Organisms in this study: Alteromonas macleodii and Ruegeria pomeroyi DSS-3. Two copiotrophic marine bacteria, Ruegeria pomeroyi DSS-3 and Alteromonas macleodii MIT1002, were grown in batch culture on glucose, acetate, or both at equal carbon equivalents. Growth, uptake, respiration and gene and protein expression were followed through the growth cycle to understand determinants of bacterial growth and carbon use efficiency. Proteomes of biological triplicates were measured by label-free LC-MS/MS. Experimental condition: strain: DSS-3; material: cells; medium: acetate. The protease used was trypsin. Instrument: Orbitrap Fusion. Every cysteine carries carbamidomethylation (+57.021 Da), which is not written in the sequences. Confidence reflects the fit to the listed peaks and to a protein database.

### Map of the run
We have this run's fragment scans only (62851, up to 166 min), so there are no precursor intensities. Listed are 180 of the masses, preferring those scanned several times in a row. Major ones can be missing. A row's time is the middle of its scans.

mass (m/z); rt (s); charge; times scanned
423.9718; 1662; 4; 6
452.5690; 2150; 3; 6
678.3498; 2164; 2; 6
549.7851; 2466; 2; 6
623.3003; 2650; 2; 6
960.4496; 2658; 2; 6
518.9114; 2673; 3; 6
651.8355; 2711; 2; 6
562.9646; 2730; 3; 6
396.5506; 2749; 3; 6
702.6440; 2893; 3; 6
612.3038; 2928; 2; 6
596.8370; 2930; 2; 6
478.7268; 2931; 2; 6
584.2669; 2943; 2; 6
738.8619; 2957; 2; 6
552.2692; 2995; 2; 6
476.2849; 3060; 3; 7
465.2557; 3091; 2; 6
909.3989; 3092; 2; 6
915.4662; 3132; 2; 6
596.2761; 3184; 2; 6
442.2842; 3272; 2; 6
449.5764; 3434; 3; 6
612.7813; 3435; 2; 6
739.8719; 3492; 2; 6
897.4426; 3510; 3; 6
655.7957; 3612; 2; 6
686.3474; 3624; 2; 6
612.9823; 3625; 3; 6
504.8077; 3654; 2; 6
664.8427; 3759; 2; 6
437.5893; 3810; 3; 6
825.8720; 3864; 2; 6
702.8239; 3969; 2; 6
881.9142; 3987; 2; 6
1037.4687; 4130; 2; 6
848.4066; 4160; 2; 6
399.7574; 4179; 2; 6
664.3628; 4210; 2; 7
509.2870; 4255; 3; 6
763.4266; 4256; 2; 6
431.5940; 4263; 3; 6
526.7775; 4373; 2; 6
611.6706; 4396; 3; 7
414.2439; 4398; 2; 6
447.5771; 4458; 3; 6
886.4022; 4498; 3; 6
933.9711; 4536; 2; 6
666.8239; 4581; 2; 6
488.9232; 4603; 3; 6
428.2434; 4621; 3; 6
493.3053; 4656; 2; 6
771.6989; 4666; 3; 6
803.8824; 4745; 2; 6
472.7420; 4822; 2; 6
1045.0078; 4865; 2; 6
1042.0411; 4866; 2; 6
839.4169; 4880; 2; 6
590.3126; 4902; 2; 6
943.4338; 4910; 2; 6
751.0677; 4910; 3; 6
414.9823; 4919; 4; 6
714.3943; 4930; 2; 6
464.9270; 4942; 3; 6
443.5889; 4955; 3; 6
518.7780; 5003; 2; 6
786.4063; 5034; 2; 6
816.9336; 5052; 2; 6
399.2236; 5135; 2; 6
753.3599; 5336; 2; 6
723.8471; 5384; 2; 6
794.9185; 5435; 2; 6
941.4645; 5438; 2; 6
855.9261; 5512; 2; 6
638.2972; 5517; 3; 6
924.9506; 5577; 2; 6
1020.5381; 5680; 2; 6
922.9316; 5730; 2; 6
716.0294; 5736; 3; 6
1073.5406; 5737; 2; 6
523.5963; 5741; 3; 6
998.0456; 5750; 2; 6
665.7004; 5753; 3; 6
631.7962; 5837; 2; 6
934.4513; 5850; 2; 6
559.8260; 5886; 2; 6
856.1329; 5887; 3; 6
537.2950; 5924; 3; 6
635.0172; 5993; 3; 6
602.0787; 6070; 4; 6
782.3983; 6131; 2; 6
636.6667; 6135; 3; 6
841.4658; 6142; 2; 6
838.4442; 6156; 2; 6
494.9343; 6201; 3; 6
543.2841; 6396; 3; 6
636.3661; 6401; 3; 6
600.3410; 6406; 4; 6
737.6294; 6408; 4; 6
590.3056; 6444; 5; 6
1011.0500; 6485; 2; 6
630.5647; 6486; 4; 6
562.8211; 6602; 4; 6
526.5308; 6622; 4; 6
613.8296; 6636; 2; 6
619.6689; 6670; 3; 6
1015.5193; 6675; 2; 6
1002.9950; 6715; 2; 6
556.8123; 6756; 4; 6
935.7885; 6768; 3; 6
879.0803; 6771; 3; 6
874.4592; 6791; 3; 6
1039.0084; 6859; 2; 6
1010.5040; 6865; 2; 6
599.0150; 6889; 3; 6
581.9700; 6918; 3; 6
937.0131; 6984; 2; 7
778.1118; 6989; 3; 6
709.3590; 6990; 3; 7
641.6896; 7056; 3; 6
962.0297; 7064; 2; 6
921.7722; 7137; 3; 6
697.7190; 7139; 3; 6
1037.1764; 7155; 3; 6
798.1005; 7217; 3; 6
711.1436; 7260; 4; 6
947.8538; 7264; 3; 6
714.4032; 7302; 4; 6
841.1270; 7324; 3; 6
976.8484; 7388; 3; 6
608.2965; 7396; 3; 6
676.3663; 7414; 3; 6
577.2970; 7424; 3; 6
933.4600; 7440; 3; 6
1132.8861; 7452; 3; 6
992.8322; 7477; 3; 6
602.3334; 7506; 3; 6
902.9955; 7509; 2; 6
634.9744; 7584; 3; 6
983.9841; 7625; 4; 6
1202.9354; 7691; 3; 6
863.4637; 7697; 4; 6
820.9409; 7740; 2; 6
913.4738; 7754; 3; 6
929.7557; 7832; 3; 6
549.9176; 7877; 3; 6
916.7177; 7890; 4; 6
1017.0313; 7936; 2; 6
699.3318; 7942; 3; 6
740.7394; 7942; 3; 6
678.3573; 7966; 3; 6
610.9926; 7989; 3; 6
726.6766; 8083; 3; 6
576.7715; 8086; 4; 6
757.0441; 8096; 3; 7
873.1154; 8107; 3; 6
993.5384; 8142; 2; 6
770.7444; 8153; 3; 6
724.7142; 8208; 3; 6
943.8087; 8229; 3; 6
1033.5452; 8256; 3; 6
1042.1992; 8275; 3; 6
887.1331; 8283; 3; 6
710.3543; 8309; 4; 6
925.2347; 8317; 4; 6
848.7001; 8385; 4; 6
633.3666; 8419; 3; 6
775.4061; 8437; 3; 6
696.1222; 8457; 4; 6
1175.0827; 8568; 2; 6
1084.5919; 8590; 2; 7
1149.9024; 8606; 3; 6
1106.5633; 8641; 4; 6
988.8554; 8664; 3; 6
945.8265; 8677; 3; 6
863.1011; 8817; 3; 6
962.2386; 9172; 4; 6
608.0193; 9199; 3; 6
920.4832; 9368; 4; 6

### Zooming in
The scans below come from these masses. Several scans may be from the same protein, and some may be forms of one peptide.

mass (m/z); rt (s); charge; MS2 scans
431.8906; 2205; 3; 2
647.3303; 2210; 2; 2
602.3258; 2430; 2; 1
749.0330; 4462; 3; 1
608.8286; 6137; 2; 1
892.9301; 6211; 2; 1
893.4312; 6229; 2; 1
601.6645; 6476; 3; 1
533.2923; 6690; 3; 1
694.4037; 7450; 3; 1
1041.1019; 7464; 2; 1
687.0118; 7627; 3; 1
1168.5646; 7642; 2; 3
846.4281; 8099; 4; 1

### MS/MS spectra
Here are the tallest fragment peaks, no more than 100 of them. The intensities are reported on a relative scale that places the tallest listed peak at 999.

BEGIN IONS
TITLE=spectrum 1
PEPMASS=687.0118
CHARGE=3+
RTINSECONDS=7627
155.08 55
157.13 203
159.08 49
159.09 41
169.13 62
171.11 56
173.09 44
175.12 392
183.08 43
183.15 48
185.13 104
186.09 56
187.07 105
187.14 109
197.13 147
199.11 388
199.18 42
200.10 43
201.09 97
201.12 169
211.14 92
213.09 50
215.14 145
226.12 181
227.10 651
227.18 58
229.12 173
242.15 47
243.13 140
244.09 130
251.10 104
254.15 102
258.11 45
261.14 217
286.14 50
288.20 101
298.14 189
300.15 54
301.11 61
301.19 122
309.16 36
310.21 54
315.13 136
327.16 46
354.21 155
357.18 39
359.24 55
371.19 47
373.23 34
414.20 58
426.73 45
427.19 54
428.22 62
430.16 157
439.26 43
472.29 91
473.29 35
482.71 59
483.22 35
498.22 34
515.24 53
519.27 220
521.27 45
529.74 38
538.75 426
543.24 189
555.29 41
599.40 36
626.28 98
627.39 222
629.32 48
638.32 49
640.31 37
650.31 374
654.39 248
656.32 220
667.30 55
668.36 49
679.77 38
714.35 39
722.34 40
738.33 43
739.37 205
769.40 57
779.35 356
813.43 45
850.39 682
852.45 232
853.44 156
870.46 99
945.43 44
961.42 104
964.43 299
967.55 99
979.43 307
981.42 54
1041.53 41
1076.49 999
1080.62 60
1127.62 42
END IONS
Annotation:
y1	175.12
y2	288.20
y3	359.24
y4	519.27
y5	650.31
y6	779.35
y7	850.39
y8	979.43
y9	1076.49
y9 2+	538.75
b2	229.12
b3	286.14
b4	414.20
b5	543.24
b6	656.32
b7	769.40
b8	870.46
y8-H2O	961.42
y9-H2O 2+	529.74
b6-H2O	638.32
b8-H2O	852.45
b8-NH3	853.44
a2	201.12
a5	515.24
AL-CO internal	157.13
EA-CO internal	173.09
EA-H2O internal	183.08
LP-CO internal	183.15
AL internal	185.13
GQ internal	186.09
LT-CO internal	187.14
LT-H2O internal	197.13
PE-CO internal	199.11
IL-CO internal	199.18
EA internal	201.09
LP internal	211.14
LT internal	215.14
PE internal	227.10
IL internal	227.18
EI internal	243.13
QE internal	258.11
PEA internal	298.14
DGQ internal	301.11
GQE internal	315.13
QEI internal	371.19
GQEI internal	428.22
DGQE internal	430.16
First choice: LDGQEILTLPEAEMCALR
Match confidence: secure, 99%
Source protein: Peptide/opine/nickel uptake family ABC transporter, ATP-binding protein (SPO0098, Q5LWP9)

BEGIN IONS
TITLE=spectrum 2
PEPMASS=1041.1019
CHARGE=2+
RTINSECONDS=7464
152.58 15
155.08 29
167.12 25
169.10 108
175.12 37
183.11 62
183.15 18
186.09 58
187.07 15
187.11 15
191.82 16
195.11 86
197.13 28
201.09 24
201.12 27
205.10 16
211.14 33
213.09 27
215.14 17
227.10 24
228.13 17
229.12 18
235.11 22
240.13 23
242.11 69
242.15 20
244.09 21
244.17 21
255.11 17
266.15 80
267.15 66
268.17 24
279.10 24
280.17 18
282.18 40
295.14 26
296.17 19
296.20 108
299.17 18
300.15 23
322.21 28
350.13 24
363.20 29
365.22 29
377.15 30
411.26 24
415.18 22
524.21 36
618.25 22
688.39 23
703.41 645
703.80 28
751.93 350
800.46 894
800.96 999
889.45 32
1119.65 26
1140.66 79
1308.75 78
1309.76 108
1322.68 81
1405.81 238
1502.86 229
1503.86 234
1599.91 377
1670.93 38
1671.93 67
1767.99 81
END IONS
Annotation:
y1	175.12
y10	1140.66
y12	1308.75
y13	1405.81
y13 2+	703.41
y14	1502.86
y14 2+	751.93
y15	1599.91
y15 2+	800.46
y16	1670.93
y17	1767.99
b2	201.12
b4	411.26
b2-H2O	183.11
b3-H2O	296.20
PP-CO internal	167.12
PA internal	169.10
LP-CO internal	183.15
VS internal	187.11
PP internal	195.11
TL-H2O internal	197.13
LP internal	211.14
TL internal	215.14
EV internal	229.12
PAP internal	266.15
LPA internal	282.18
PAPP internal	363.20
y15 2+ isotope	800.96
y12 isotope	1309.76
y14 isotope	1503.86
y16 isotope	1671.93
First choice: VTLPAPPPPAPLLEVSEVVR
Match confidence: secure, 99%
Source protein: Peptide/opine/nickel uptake family ABC transporter, ATP-binding protein (SPO0098, Q5LWP9)

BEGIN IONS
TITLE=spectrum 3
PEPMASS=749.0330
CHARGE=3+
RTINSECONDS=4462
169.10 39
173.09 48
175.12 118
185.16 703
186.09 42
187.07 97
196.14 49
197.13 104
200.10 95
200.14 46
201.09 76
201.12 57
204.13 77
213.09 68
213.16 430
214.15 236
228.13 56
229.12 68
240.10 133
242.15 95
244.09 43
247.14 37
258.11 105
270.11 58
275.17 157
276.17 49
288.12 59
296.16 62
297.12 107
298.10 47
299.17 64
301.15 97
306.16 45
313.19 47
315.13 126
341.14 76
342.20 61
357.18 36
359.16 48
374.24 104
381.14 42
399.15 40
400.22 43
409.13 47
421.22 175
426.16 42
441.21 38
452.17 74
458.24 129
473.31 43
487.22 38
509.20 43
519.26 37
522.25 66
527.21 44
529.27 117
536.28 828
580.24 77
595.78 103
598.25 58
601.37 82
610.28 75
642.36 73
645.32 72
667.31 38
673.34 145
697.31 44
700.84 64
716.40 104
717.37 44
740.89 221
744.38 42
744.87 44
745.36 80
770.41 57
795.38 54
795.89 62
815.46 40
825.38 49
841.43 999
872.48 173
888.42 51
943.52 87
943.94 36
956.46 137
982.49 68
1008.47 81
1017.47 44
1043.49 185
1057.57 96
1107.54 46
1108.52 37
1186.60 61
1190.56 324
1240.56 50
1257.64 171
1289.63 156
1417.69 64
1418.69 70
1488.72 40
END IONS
Annotation:
y1	175.12
y2	276.17
y4	536.28
y5	673.34
y6	744.38
y7	841.43
y7 2+	421.22
y9	1043.49
y9 2+	522.25
y10	1190.56
y10 2+	595.78
y11 2+	645.32
y12	1417.69
y13	1488.72
y13 2+	744.87
y14 2+	795.38
y16 2+	888.42
b2	213.16
b3	342.20
b9	956.46
b12	1289.63
y4-NH3	519.26
y12-NH3 2+	700.84
y17-NH3 2+	943.94
a2	185.16
PA internal	169.10
TA internal	173.09
QG internal	186.09
GE internal	187.07
AQ internal	200.10
QV-CO internal	200.14
VE-CO internal	201.12
DP internal	213.09
QV internal	228.13
VE internal	229.12
EQ-H2O internal	240.10
VF internal	247.14
EQ internal	258.11
GET-H2O internal	270.11
GET internal	288.12
EQG-H2O internal	297.12
AQV internal	299.17
TAQ internal	301.15
PAH internal	306.16
EQG internal	315.13
VEQ internal	357.18
GETA internal	359.16
TAQV internal	400.22
y14 2+ isotope	795.89
y12 isotope	1418.69
First choice: IVEQGETAQVFSDPAHPYTR
Match confidence: secure, 99%
Source protein: Peptide/opine/nickel uptake family ABC transporter, ATP-binding protein (SPO0098, Q5LWP9)
Apparently also in the isolation window: QIAENAGVDGAVVAGK (2+), giving y2 204.13, b2 242.15, y3 275.17, b3 313.19, y4 374.24, y5 473.31, y7 601.37, y8 716.40, y9 815.46, y10 872.48, y11 943.52, y12 1057.57, y13 1186.60, y14 1257.64

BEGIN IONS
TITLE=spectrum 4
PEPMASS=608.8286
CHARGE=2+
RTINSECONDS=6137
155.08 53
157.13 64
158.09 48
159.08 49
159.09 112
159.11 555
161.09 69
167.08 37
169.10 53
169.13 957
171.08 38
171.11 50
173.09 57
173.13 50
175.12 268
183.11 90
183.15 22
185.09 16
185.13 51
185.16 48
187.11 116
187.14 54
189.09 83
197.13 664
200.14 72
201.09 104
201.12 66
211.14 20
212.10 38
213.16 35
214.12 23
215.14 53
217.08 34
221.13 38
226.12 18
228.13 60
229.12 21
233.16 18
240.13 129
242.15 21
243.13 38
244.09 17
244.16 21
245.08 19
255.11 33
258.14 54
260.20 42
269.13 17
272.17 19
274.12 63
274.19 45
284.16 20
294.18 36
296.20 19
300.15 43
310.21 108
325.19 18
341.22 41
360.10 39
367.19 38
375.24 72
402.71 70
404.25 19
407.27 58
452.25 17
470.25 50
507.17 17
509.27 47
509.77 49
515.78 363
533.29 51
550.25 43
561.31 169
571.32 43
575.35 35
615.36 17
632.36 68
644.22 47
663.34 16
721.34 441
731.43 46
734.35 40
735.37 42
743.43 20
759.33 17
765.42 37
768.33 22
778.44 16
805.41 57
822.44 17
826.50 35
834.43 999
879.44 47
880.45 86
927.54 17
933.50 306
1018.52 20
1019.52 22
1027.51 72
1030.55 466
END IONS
Annotation:
y1	175.12
y2	274.19
y3	375.24
y4	561.31
y5	721.34
y6	834.43
y7	933.50
y8	1030.55
y8 2+	515.78
b2	187.11
b3	284.16
y1-NH3	158.09
b2-H2O	169.10
a2	159.11
VP-CO internal	169.13
TV-CO internal	173.13
TV-H2O internal	183.11
VL-CO internal	185.16
VP internal	197.13
TV internal	201.12
VL internal	213.16
LC internal	274.12
VPV internal	296.20
PVL internal	310.21
PVLC internal	470.25
W immonium	159.09
First choice: SVPVLCWTVR
Match confidence: secure, 99%
Source protein: Glycerophosphoryl diester phosphodiesterase, putative (SPO3731, Q5LM33)

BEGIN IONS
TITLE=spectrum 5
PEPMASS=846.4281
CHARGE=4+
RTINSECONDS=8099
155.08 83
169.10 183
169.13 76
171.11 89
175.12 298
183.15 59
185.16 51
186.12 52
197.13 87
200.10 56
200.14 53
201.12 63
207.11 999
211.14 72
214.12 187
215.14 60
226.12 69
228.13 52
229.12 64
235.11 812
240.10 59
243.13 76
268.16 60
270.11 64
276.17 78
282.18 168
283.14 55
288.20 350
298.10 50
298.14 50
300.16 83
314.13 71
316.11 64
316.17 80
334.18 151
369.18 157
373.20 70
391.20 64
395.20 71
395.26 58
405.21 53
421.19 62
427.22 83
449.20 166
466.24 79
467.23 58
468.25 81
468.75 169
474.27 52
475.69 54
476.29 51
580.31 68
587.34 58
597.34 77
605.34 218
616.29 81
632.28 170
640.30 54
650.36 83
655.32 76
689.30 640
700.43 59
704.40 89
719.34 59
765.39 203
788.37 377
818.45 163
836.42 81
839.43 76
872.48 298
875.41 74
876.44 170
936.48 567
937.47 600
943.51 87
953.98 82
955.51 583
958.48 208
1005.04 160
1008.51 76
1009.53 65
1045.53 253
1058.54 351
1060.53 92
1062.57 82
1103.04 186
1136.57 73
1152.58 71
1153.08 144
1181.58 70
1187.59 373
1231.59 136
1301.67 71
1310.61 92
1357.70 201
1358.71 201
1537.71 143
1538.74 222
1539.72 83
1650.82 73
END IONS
Annotation:
y1	175.12
y3	395.20
y4	466.24
y6	650.36
y7	765.39
y8	836.42
y9	937.47
y10	1008.51
y11	1136.57
b2	169.10
b3	282.18
b4	395.26
b19 2+	953.98
b23 2+	1187.59
First choice: APLLIELKDQDGGMGPDVGPLEQATADALAGYR at M+1
Match confidence: probable, 85%
Source protein: Glycerophosphoryl diester phosphodiesterase, putative (SPO3731, Q5LM33)

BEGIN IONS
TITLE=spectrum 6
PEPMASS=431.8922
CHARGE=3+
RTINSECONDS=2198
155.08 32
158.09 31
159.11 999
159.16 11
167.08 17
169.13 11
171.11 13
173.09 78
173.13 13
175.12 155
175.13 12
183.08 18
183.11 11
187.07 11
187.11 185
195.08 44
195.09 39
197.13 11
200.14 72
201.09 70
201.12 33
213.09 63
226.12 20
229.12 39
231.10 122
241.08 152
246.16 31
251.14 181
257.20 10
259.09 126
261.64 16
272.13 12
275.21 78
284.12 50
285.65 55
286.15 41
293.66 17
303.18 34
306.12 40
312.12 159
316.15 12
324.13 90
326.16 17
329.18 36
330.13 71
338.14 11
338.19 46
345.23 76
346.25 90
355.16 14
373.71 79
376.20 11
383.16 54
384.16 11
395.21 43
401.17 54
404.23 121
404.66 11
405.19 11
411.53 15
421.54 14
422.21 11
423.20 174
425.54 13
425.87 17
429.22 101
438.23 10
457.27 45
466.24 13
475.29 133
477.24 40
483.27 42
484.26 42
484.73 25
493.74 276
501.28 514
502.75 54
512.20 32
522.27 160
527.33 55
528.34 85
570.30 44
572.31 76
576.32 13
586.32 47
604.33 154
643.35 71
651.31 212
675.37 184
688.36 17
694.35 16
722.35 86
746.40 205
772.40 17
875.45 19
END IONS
Annotation:
y1	175.12
y2	303.18
y3	404.23
y4	501.28
y4 2+	251.14
y5	572.31
y6	643.35
y7	772.40
b2	195.09
b3	324.13
b4	423.20
b5	522.27
b5 2+	261.64
b6	651.31
b6 2+	326.16
b7	722.35
y1-NH3	158.09
y2-NH3	286.15
y4-H2O	483.27
y4-NH3	484.26
b3-H2O	306.12
b4-H2O	405.19
a4	395.21
a7	694.35
EAA internal	272.13
First choice: HGEVVEAAPTQR
Match confidence: probable, 90%
Source protein: Peptide/opine/nickel uptake family ABC transporter, ATP-binding protein (SPO0098, Q5LWP9)

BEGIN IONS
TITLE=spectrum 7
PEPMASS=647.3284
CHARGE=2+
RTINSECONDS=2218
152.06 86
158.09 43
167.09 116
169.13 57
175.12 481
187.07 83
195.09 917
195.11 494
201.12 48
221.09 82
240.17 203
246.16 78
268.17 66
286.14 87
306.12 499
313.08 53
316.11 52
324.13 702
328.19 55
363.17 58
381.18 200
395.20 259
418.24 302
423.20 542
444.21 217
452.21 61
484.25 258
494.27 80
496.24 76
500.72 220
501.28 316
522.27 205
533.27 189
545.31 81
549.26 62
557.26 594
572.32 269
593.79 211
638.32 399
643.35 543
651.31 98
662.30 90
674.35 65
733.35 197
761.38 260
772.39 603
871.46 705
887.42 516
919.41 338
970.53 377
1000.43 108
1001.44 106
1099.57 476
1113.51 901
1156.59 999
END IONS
Same neutral mass as scan 6, at another charge and at about the same time. The peaks in common include scan 6's b4, b5, b6, y1, y4, y5, y6 and y7.
Annotation:
y1	175.12
y4	501.28
y5	572.32
y6	643.35
y7	772.39
y8	871.46
y9	970.53
y10	1099.57
y11	1156.59
b2	195.09
b3	324.13
b4	423.20
b5	522.27
b6	651.31
b10 2+	496.24
y1-NH3	158.09
y4-NH3	484.25
b3-H2O	306.12
a2	167.09
a4	395.20
a5	494.27
precursor-H2O 2+	638.32
GE internal	187.07
First choice: HGEVVEAAPTQR
Match confidence: secure, 99%
Source protein: Peptide/opine/nickel uptake family ABC transporter, ATP-binding protein (SPO0098, Q5LWP9)

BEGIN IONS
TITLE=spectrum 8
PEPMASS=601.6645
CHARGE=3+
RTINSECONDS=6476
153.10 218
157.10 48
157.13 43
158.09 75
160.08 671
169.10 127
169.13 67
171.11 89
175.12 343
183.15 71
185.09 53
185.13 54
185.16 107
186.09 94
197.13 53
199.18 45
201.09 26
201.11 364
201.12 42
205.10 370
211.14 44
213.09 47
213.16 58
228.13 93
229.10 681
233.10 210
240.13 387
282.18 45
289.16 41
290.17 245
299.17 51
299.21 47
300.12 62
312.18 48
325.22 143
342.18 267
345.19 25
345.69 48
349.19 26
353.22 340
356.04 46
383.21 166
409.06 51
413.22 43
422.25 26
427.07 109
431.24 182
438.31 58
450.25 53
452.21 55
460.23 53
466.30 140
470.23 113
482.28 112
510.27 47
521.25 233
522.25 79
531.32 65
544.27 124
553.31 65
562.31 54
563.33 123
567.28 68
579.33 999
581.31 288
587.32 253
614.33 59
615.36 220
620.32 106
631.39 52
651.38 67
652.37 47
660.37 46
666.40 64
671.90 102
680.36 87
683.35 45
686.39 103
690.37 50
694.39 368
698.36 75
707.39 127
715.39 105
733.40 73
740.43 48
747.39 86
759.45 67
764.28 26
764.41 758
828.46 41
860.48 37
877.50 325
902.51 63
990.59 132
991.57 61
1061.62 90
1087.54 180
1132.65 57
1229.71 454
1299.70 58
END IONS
Annotation:
y1	175.12
y2	312.18
y3	383.21
y4	482.28
y5	579.33
y5 2+	290.17
y6	707.39
y7	764.41
y8	877.50
y10	1061.62
y10 2+	531.32
y11	1132.65
y12	1229.71
y12 2+	615.36
y13 2+	671.90
b2	233.10
y1-NH3	158.09
y5-NH3	562.31
y6-NH3	690.37
y6-NH3 2+	345.69
y7-NH3	747.39
y8-NH3	860.48
a2	205.10
PAA internal	240.13
LPA internal	282.18
LGQ internal	299.17
PML internal	342.18
LPAA internal	353.22
MLPA internal	413.22
PAALL internal	466.30
PMLPA internal	510.27
PMLPAA internal	581.31
First choice: MTPMLPAALLGQPVAHR
Match confidence: secure, 99%
Source protein: Glycerophosphoryl diester phosphodiesterase, putative (SPO3731, Q5LM33)
Apparently also in the isolation window: AGLAHIPVIVGGIIPDEDSQKLR (4+), giving b5 450.25, b6 563.33, y5 631.39, b8 759.45, y9 1087.54

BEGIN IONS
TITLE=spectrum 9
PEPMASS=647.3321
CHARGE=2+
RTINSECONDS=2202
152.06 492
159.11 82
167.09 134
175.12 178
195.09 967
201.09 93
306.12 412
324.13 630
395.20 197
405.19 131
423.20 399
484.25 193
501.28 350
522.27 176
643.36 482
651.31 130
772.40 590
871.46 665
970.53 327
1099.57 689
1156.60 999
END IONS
Same neutral mass as scan 6, in a different charge state and at about the same time. Recurring here: scan 6's b3, b4, b5, b6, y1, y4, y6 and y7.
Annotation:
y1	175.12
y4	501.28
y6	643.36
y7	772.40
y8	871.46
y9	970.53
y10	1099.57
y11	1156.60
b2	195.09
b3	324.13
b4	423.20
b5	522.27
b6	651.31
y4-NH3	484.25
b3-H2O	306.12
b4-H2O	405.19
a2	167.09
a4	395.20
EA internal	201.09
First choice: HGEVVEAAPTQR
Match confidence: secure, 99%
Source protein: Peptide/opine/nickel uptake family ABC transporter, ATP-binding protein (SPO0098, Q5LWP9)

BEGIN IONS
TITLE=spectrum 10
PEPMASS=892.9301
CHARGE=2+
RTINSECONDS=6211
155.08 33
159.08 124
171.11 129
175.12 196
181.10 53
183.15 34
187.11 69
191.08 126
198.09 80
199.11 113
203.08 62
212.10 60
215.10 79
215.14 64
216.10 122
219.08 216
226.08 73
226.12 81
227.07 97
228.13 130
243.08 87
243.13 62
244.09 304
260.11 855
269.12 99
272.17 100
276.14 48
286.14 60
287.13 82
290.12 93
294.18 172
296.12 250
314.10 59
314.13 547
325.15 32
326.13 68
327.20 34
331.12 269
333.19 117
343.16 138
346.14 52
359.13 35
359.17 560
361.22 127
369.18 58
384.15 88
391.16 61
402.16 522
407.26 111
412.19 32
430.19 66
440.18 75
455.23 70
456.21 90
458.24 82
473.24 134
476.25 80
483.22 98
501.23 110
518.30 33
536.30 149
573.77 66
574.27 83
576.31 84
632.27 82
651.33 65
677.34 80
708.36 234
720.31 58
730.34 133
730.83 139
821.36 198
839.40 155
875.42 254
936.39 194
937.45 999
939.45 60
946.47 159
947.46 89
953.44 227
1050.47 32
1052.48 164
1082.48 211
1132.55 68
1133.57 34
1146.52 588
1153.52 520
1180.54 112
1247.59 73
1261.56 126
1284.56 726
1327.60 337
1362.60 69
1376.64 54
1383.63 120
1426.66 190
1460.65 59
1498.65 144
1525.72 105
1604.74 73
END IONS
Annotation:
y1	175.12
y2	272.17
y6	677.34
y8	937.45
y9	1052.48
y10	1180.54
y11	1327.60
y12	1426.66
b2	260.11
b3	359.17
b4	458.24
y7-NH3 2+	412.19
b2-NH3	243.08
QVV internal	327.20
FQD internal	391.16
First choice: MQVVFQDPYGSFNPR
Match confidence: probable, 90%
Source protein: Peptide/opine/nickel uptake family ABC transporter, ATP-binding protein (SPO0098, Q5LWP9)
Apparently also in the isolation window: ASQDVMAENMGDELFK (2+), giving b2 159.08, b3 287.13, y2 294.18, b4 402.16, y3 407.26, b5 501.23, y4 536.30, b6 632.27, y5 651.33, y6 708.36, y7 839.40, y8 953.44, y9 1082.48, y10 1153.52, y11 1284.56, y12 1383.63, y13 1498.65

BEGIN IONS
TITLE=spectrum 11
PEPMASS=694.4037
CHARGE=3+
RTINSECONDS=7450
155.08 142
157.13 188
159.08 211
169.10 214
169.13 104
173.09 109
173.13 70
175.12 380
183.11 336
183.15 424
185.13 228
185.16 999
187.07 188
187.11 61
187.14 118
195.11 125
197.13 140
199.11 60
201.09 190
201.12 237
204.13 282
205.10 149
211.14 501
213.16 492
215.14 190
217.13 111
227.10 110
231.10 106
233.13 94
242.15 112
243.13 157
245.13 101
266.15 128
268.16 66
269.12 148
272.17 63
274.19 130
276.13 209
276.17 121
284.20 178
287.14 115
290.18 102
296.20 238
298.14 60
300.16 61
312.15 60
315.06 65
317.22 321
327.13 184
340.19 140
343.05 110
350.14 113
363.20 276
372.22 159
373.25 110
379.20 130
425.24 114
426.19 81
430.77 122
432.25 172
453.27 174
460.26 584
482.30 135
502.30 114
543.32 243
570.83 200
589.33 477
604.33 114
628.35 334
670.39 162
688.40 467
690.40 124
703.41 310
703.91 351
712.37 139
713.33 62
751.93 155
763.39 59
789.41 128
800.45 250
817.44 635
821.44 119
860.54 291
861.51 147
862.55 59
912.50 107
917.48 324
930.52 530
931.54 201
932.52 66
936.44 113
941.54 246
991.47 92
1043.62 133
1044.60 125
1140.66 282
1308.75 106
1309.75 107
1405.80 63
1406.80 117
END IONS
Same neutral mass as scan 2, in a different charge state and at about the same time. Recurring here: that scan's b2, y1, y10, y12, y13, y13 2+, y14 2+ and y15 2+.
Annotation:
y1	175.12
y2	274.19
y3	373.25
y4	502.30
y5	589.33
y6	688.40
y7	817.44
y8	930.52
y9	1043.62
y10	1140.66
y10 2+	570.83
y12	1308.75
y13	1405.80
y13 2+	703.41
y14 2+	751.93
y15 2+	800.45
b2	201.12
b5	482.30
b10	941.54
y6-H2O	670.39
b2-H2O	183.11
b3-H2O	296.20
a2	173.13
PAP internal	266.15
PAPP internal	363.20
PLLE internal	453.27
PAPPP internal	460.26
y13 2+ isotope	703.91
y12 isotope	1309.75
First choice: VTLPAPPPPAPLLEVSEVVR
Match confidence: secure, 99%
Source protein: Peptide/opine/nickel uptake family ABC transporter, ATP-binding protein (SPO0098, Q5LWP9)

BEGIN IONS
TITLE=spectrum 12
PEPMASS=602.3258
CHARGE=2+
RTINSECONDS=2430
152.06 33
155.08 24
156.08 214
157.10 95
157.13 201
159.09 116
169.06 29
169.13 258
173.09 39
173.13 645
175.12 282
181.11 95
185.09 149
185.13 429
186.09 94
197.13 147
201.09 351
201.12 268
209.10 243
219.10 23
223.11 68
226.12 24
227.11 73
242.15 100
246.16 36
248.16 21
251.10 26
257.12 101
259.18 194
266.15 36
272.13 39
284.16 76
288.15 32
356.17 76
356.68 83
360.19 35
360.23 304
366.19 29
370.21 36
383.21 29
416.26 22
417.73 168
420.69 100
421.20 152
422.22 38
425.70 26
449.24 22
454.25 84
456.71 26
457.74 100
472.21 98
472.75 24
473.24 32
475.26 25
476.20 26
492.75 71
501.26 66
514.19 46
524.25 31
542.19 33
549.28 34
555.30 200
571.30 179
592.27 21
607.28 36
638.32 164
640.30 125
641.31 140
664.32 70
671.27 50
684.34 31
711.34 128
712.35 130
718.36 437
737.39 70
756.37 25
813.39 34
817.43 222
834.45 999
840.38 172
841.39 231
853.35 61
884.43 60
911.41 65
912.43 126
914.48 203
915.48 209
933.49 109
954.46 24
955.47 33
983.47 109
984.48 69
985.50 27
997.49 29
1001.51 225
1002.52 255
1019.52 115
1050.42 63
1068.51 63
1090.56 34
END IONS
Annotation:
y1	175.12
y3	360.23
y4	475.26
y5	638.32
y6	737.39
y7	834.45
y7 2+	417.73
y9	1019.52
y10	1090.56
b2	185.13
b3	242.15
b4	370.21
y6-H2O 2+	360.19
y8-H2O 2+	472.75
y8-NH3 2+	473.24
y9-H2O	1001.51
y9-H2O 2+	501.26
a2	157.13
AGQ internal	257.12
y9-H2O isotope	1002.52
First choice: LAGQPVYDGKR
Match confidence: secure, 99%
Source protein: Peptide/opine/nickel uptake family ABC transporter, ATP-binding protein (SPO0098, Q5LWP9)
Apparently also in the isolation window: TVSPVYTAHAR (2+), giving b2 201.12, y2 246.16, b3 288.15, y3 383.21, y4 454.25, y5 555.30, y6 718.36, y7 817.43, y8 914.48

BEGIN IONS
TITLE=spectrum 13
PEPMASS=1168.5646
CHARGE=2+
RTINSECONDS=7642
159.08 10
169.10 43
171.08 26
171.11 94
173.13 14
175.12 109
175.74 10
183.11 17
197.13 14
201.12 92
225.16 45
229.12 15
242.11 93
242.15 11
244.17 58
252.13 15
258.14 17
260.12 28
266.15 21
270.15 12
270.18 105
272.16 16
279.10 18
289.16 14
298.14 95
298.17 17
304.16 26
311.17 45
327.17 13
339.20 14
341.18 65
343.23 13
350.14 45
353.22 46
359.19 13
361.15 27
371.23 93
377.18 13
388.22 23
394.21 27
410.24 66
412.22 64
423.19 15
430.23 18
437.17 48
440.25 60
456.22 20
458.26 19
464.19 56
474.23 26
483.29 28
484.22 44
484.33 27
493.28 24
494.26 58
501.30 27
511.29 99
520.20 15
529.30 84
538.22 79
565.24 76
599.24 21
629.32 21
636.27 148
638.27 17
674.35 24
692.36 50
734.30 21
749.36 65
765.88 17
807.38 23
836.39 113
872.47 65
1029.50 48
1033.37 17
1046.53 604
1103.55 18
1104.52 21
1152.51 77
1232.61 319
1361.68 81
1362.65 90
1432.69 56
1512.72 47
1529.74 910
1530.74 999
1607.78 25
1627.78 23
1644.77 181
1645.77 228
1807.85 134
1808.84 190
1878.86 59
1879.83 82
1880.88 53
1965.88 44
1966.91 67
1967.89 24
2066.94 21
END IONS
Annotation:
y1	175.12
y2	304.16
y3	464.19
y4	565.24
y5	636.27
y6	749.36
y7	836.39
y9	1046.53
y10	1232.61
y12	1432.69
y13	1529.74
y14	1644.77
y15	1807.85
y16	1878.86
y17	1965.88
y18	2066.94
b2	171.11
b3	270.18
b4	371.23
b5	458.26
b6	529.30
b7	692.36
b8	807.38
b11	1104.52
y9-NH3	1029.50
y13-NH3	1512.72
b4-H2O	353.22
b5-H2O	440.25
b6-H2O	511.29
b7-H2O	674.35
a4	343.23
a6	501.30
SA internal	159.08
PA internal	169.10
VT-CO internal	173.13
VT-H2O internal	183.11
VT internal	201.12
TSA-H2O internal	242.11
TSA internal	260.12
SLA internal	272.16
YD internal	279.10
PAE internal	298.14
AYD internal	350.14
TSAY internal	423.19
SAYD internal	437.17
PAEW internal	484.22
y13 isotope	1530.74
y14 isotope	1645.77
y15 isotope	1808.84
First choice: GLVTSAYDPAEWPLSLATCER
Match confidence: secure, 99%
Source protein: Glycerophosphoryl diester phosphodiesterase, putative (SPO3731, Q5LM33)

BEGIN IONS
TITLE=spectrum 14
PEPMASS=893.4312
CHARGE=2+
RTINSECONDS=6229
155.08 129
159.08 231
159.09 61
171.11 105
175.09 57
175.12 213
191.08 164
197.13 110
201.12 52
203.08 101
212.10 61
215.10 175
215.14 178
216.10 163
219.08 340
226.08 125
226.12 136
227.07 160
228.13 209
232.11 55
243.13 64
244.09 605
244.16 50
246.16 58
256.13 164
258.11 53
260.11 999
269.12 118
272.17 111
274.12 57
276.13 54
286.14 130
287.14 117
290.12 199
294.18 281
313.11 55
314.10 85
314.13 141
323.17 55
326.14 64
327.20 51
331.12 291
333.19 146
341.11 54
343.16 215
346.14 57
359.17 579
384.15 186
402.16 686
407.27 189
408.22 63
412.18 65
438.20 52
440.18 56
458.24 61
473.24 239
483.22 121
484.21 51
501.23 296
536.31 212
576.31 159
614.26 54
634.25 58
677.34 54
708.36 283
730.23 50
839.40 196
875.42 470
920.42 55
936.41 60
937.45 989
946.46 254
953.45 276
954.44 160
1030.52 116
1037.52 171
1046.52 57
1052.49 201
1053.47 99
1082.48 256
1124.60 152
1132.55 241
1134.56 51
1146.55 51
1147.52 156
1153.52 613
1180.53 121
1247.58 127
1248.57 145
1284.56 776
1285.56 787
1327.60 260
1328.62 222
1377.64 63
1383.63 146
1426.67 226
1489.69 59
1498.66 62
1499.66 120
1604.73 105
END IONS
Annotation:
y1	175.12
y2	272.17
y6	677.34
y8	937.45
y9	1052.49
y10	1180.53
y11	1327.60
y12	1426.67
b2	260.11
b3	359.17
b4	458.24
y8-NH3	920.42
b10-H2O	1147.52
a2	232.11
QVV internal	327.20
First choice: MQVVFQDPYGSFNPR at M+1
Match confidence: secure, 99%
Source protein: Peptide/opine/nickel uptake family ABC transporter, ATP-binding protein (SPO0098, Q5LWP9)

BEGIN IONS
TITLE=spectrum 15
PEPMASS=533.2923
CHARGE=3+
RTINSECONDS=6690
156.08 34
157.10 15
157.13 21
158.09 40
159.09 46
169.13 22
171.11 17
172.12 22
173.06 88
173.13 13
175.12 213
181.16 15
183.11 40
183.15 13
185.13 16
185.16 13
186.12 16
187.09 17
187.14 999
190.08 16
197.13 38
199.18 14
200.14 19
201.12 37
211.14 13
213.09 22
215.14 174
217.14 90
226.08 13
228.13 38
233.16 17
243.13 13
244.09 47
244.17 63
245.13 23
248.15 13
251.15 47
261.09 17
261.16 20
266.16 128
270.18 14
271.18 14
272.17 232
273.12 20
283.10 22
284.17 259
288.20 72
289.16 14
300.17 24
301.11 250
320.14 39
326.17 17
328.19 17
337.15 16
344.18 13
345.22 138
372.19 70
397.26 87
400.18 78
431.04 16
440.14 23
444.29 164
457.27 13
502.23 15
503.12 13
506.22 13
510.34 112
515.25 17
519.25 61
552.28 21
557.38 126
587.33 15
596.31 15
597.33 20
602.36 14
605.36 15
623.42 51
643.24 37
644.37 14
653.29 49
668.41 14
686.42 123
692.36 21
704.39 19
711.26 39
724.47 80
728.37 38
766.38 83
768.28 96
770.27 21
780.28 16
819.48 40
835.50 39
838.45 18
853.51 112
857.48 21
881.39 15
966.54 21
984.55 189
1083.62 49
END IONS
Annotation:
y2	284.17
y3	397.26
y4	510.34
y5	623.42
y6	724.47
y7	853.51
y8	984.55
y9	1083.62
y12 2+	692.36
b2	215.14
b5	515.25
y2-H2O	266.16
y7-H2O	835.50
y8-H2O	966.54
y10-H2O 2+	597.33
b2-H2O	197.13
b6-H2O	596.31
a2	187.14
a3	244.17
IG internal	171.11
GD internal	173.06
QV-CO internal	200.14
QV internal	228.13
DQ internal	244.09
IH internal	251.15
ME internal	261.09
GDQ internal	301.11
ETI-H2O internal	326.17
ETI internal	344.18
GDQV internal	400.18
ETIL internal	457.27
First choice: TIGDQVMETILIHK
Match confidence: secure, 99%
Source protein: Peptide/opine/nickel uptake family ABC transporter, ATP-binding protein (SPO0098, Q5LWP9)

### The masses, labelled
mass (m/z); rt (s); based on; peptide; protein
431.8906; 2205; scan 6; HGEVVEAAPTQR; Peptide/opine/nickel uptake family ABC transporter, ATP-binding protein (Q5LWP9)
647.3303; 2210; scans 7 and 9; HGEVVEAAPTQR; Peptide/opine/nickel uptake family ABC transporter, ATP-binding protein (Q5LWP9)
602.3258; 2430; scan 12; LAGQPVYDGKR; Peptide/opine/nickel uptake family ABC transporter, ATP-binding protein (Q5LWP9)
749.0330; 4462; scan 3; IVEQGETAQVFSDPAHPYTR; Peptide/opine/nickel uptake family ABC transporter, ATP-binding protein (Q5LWP9)
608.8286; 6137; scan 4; SVPVLCWTVR; Glycerophosphoryl diester phosphodiesterase, putative (Q5LM33)
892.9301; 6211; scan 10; MQVVFQDPYGSFNPR; Peptide/opine/nickel uptake family ABC transporter, ATP-binding protein (Q5LWP9)
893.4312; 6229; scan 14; MQVVFQDPYGSFNPR at M+1; Peptide/opine/nickel uptake family ABC transporter, ATP-binding protein (Q5LWP9)
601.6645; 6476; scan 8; MTPMLPAALLGQPVAHR; Glycerophosphoryl diester phosphodiesterase, putative (Q5LM33)
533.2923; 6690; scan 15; TIGDQVMETILIHK; Peptide/opine/nickel uptake family ABC transporter, ATP-binding protein (Q5LWP9)
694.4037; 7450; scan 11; VTLPAPPPPAPLLEVSEVVR; Peptide/opine/nickel uptake family ABC transporter, ATP-binding protein (Q5LWP9)
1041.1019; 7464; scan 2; VTLPAPPPPAPLLEVSEVVR; Peptide/opine/nickel uptake family ABC transporter, ATP-binding protein (Q5LWP9)
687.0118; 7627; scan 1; LDGQEILTLPEAEMCALR; Peptide/opine/nickel uptake family ABC transporter, ATP-binding protein (Q5LWP9)
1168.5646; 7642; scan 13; GLVTSAYDPAEWPLSLATCER; Glycerophosphoryl diester phosphodiesterase, putative (Q5LM33)
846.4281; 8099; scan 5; APLLIELKDQDGGMGPDVGPLEQATADALAGYR at M+1; Glycerophosphoryl diester phosphodiesterase, putative (Q5LM33)

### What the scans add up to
- Scans 1, 2, 3, 6, 7, 9, 10, 11, 12, 14 and 15: 7 peptides of Peptide/opine/nickel uptake family ABC transporter, ATP-binding protein (SPO0098, Q5LWP9). These scans cover residues 65-82, 102-115, 224-235, 256-275, 337-347, 356-370 and 496-515 of its 532 residues.
- Scans 4, 5, 8 and 13: 4 peptides of Glycerophosphoryl diester phosphodiesterase, putative (SPO3731, Q5LM33). These scans cover residues 1-17, 109-141, 167-187 and 221-230 of its 252 residues.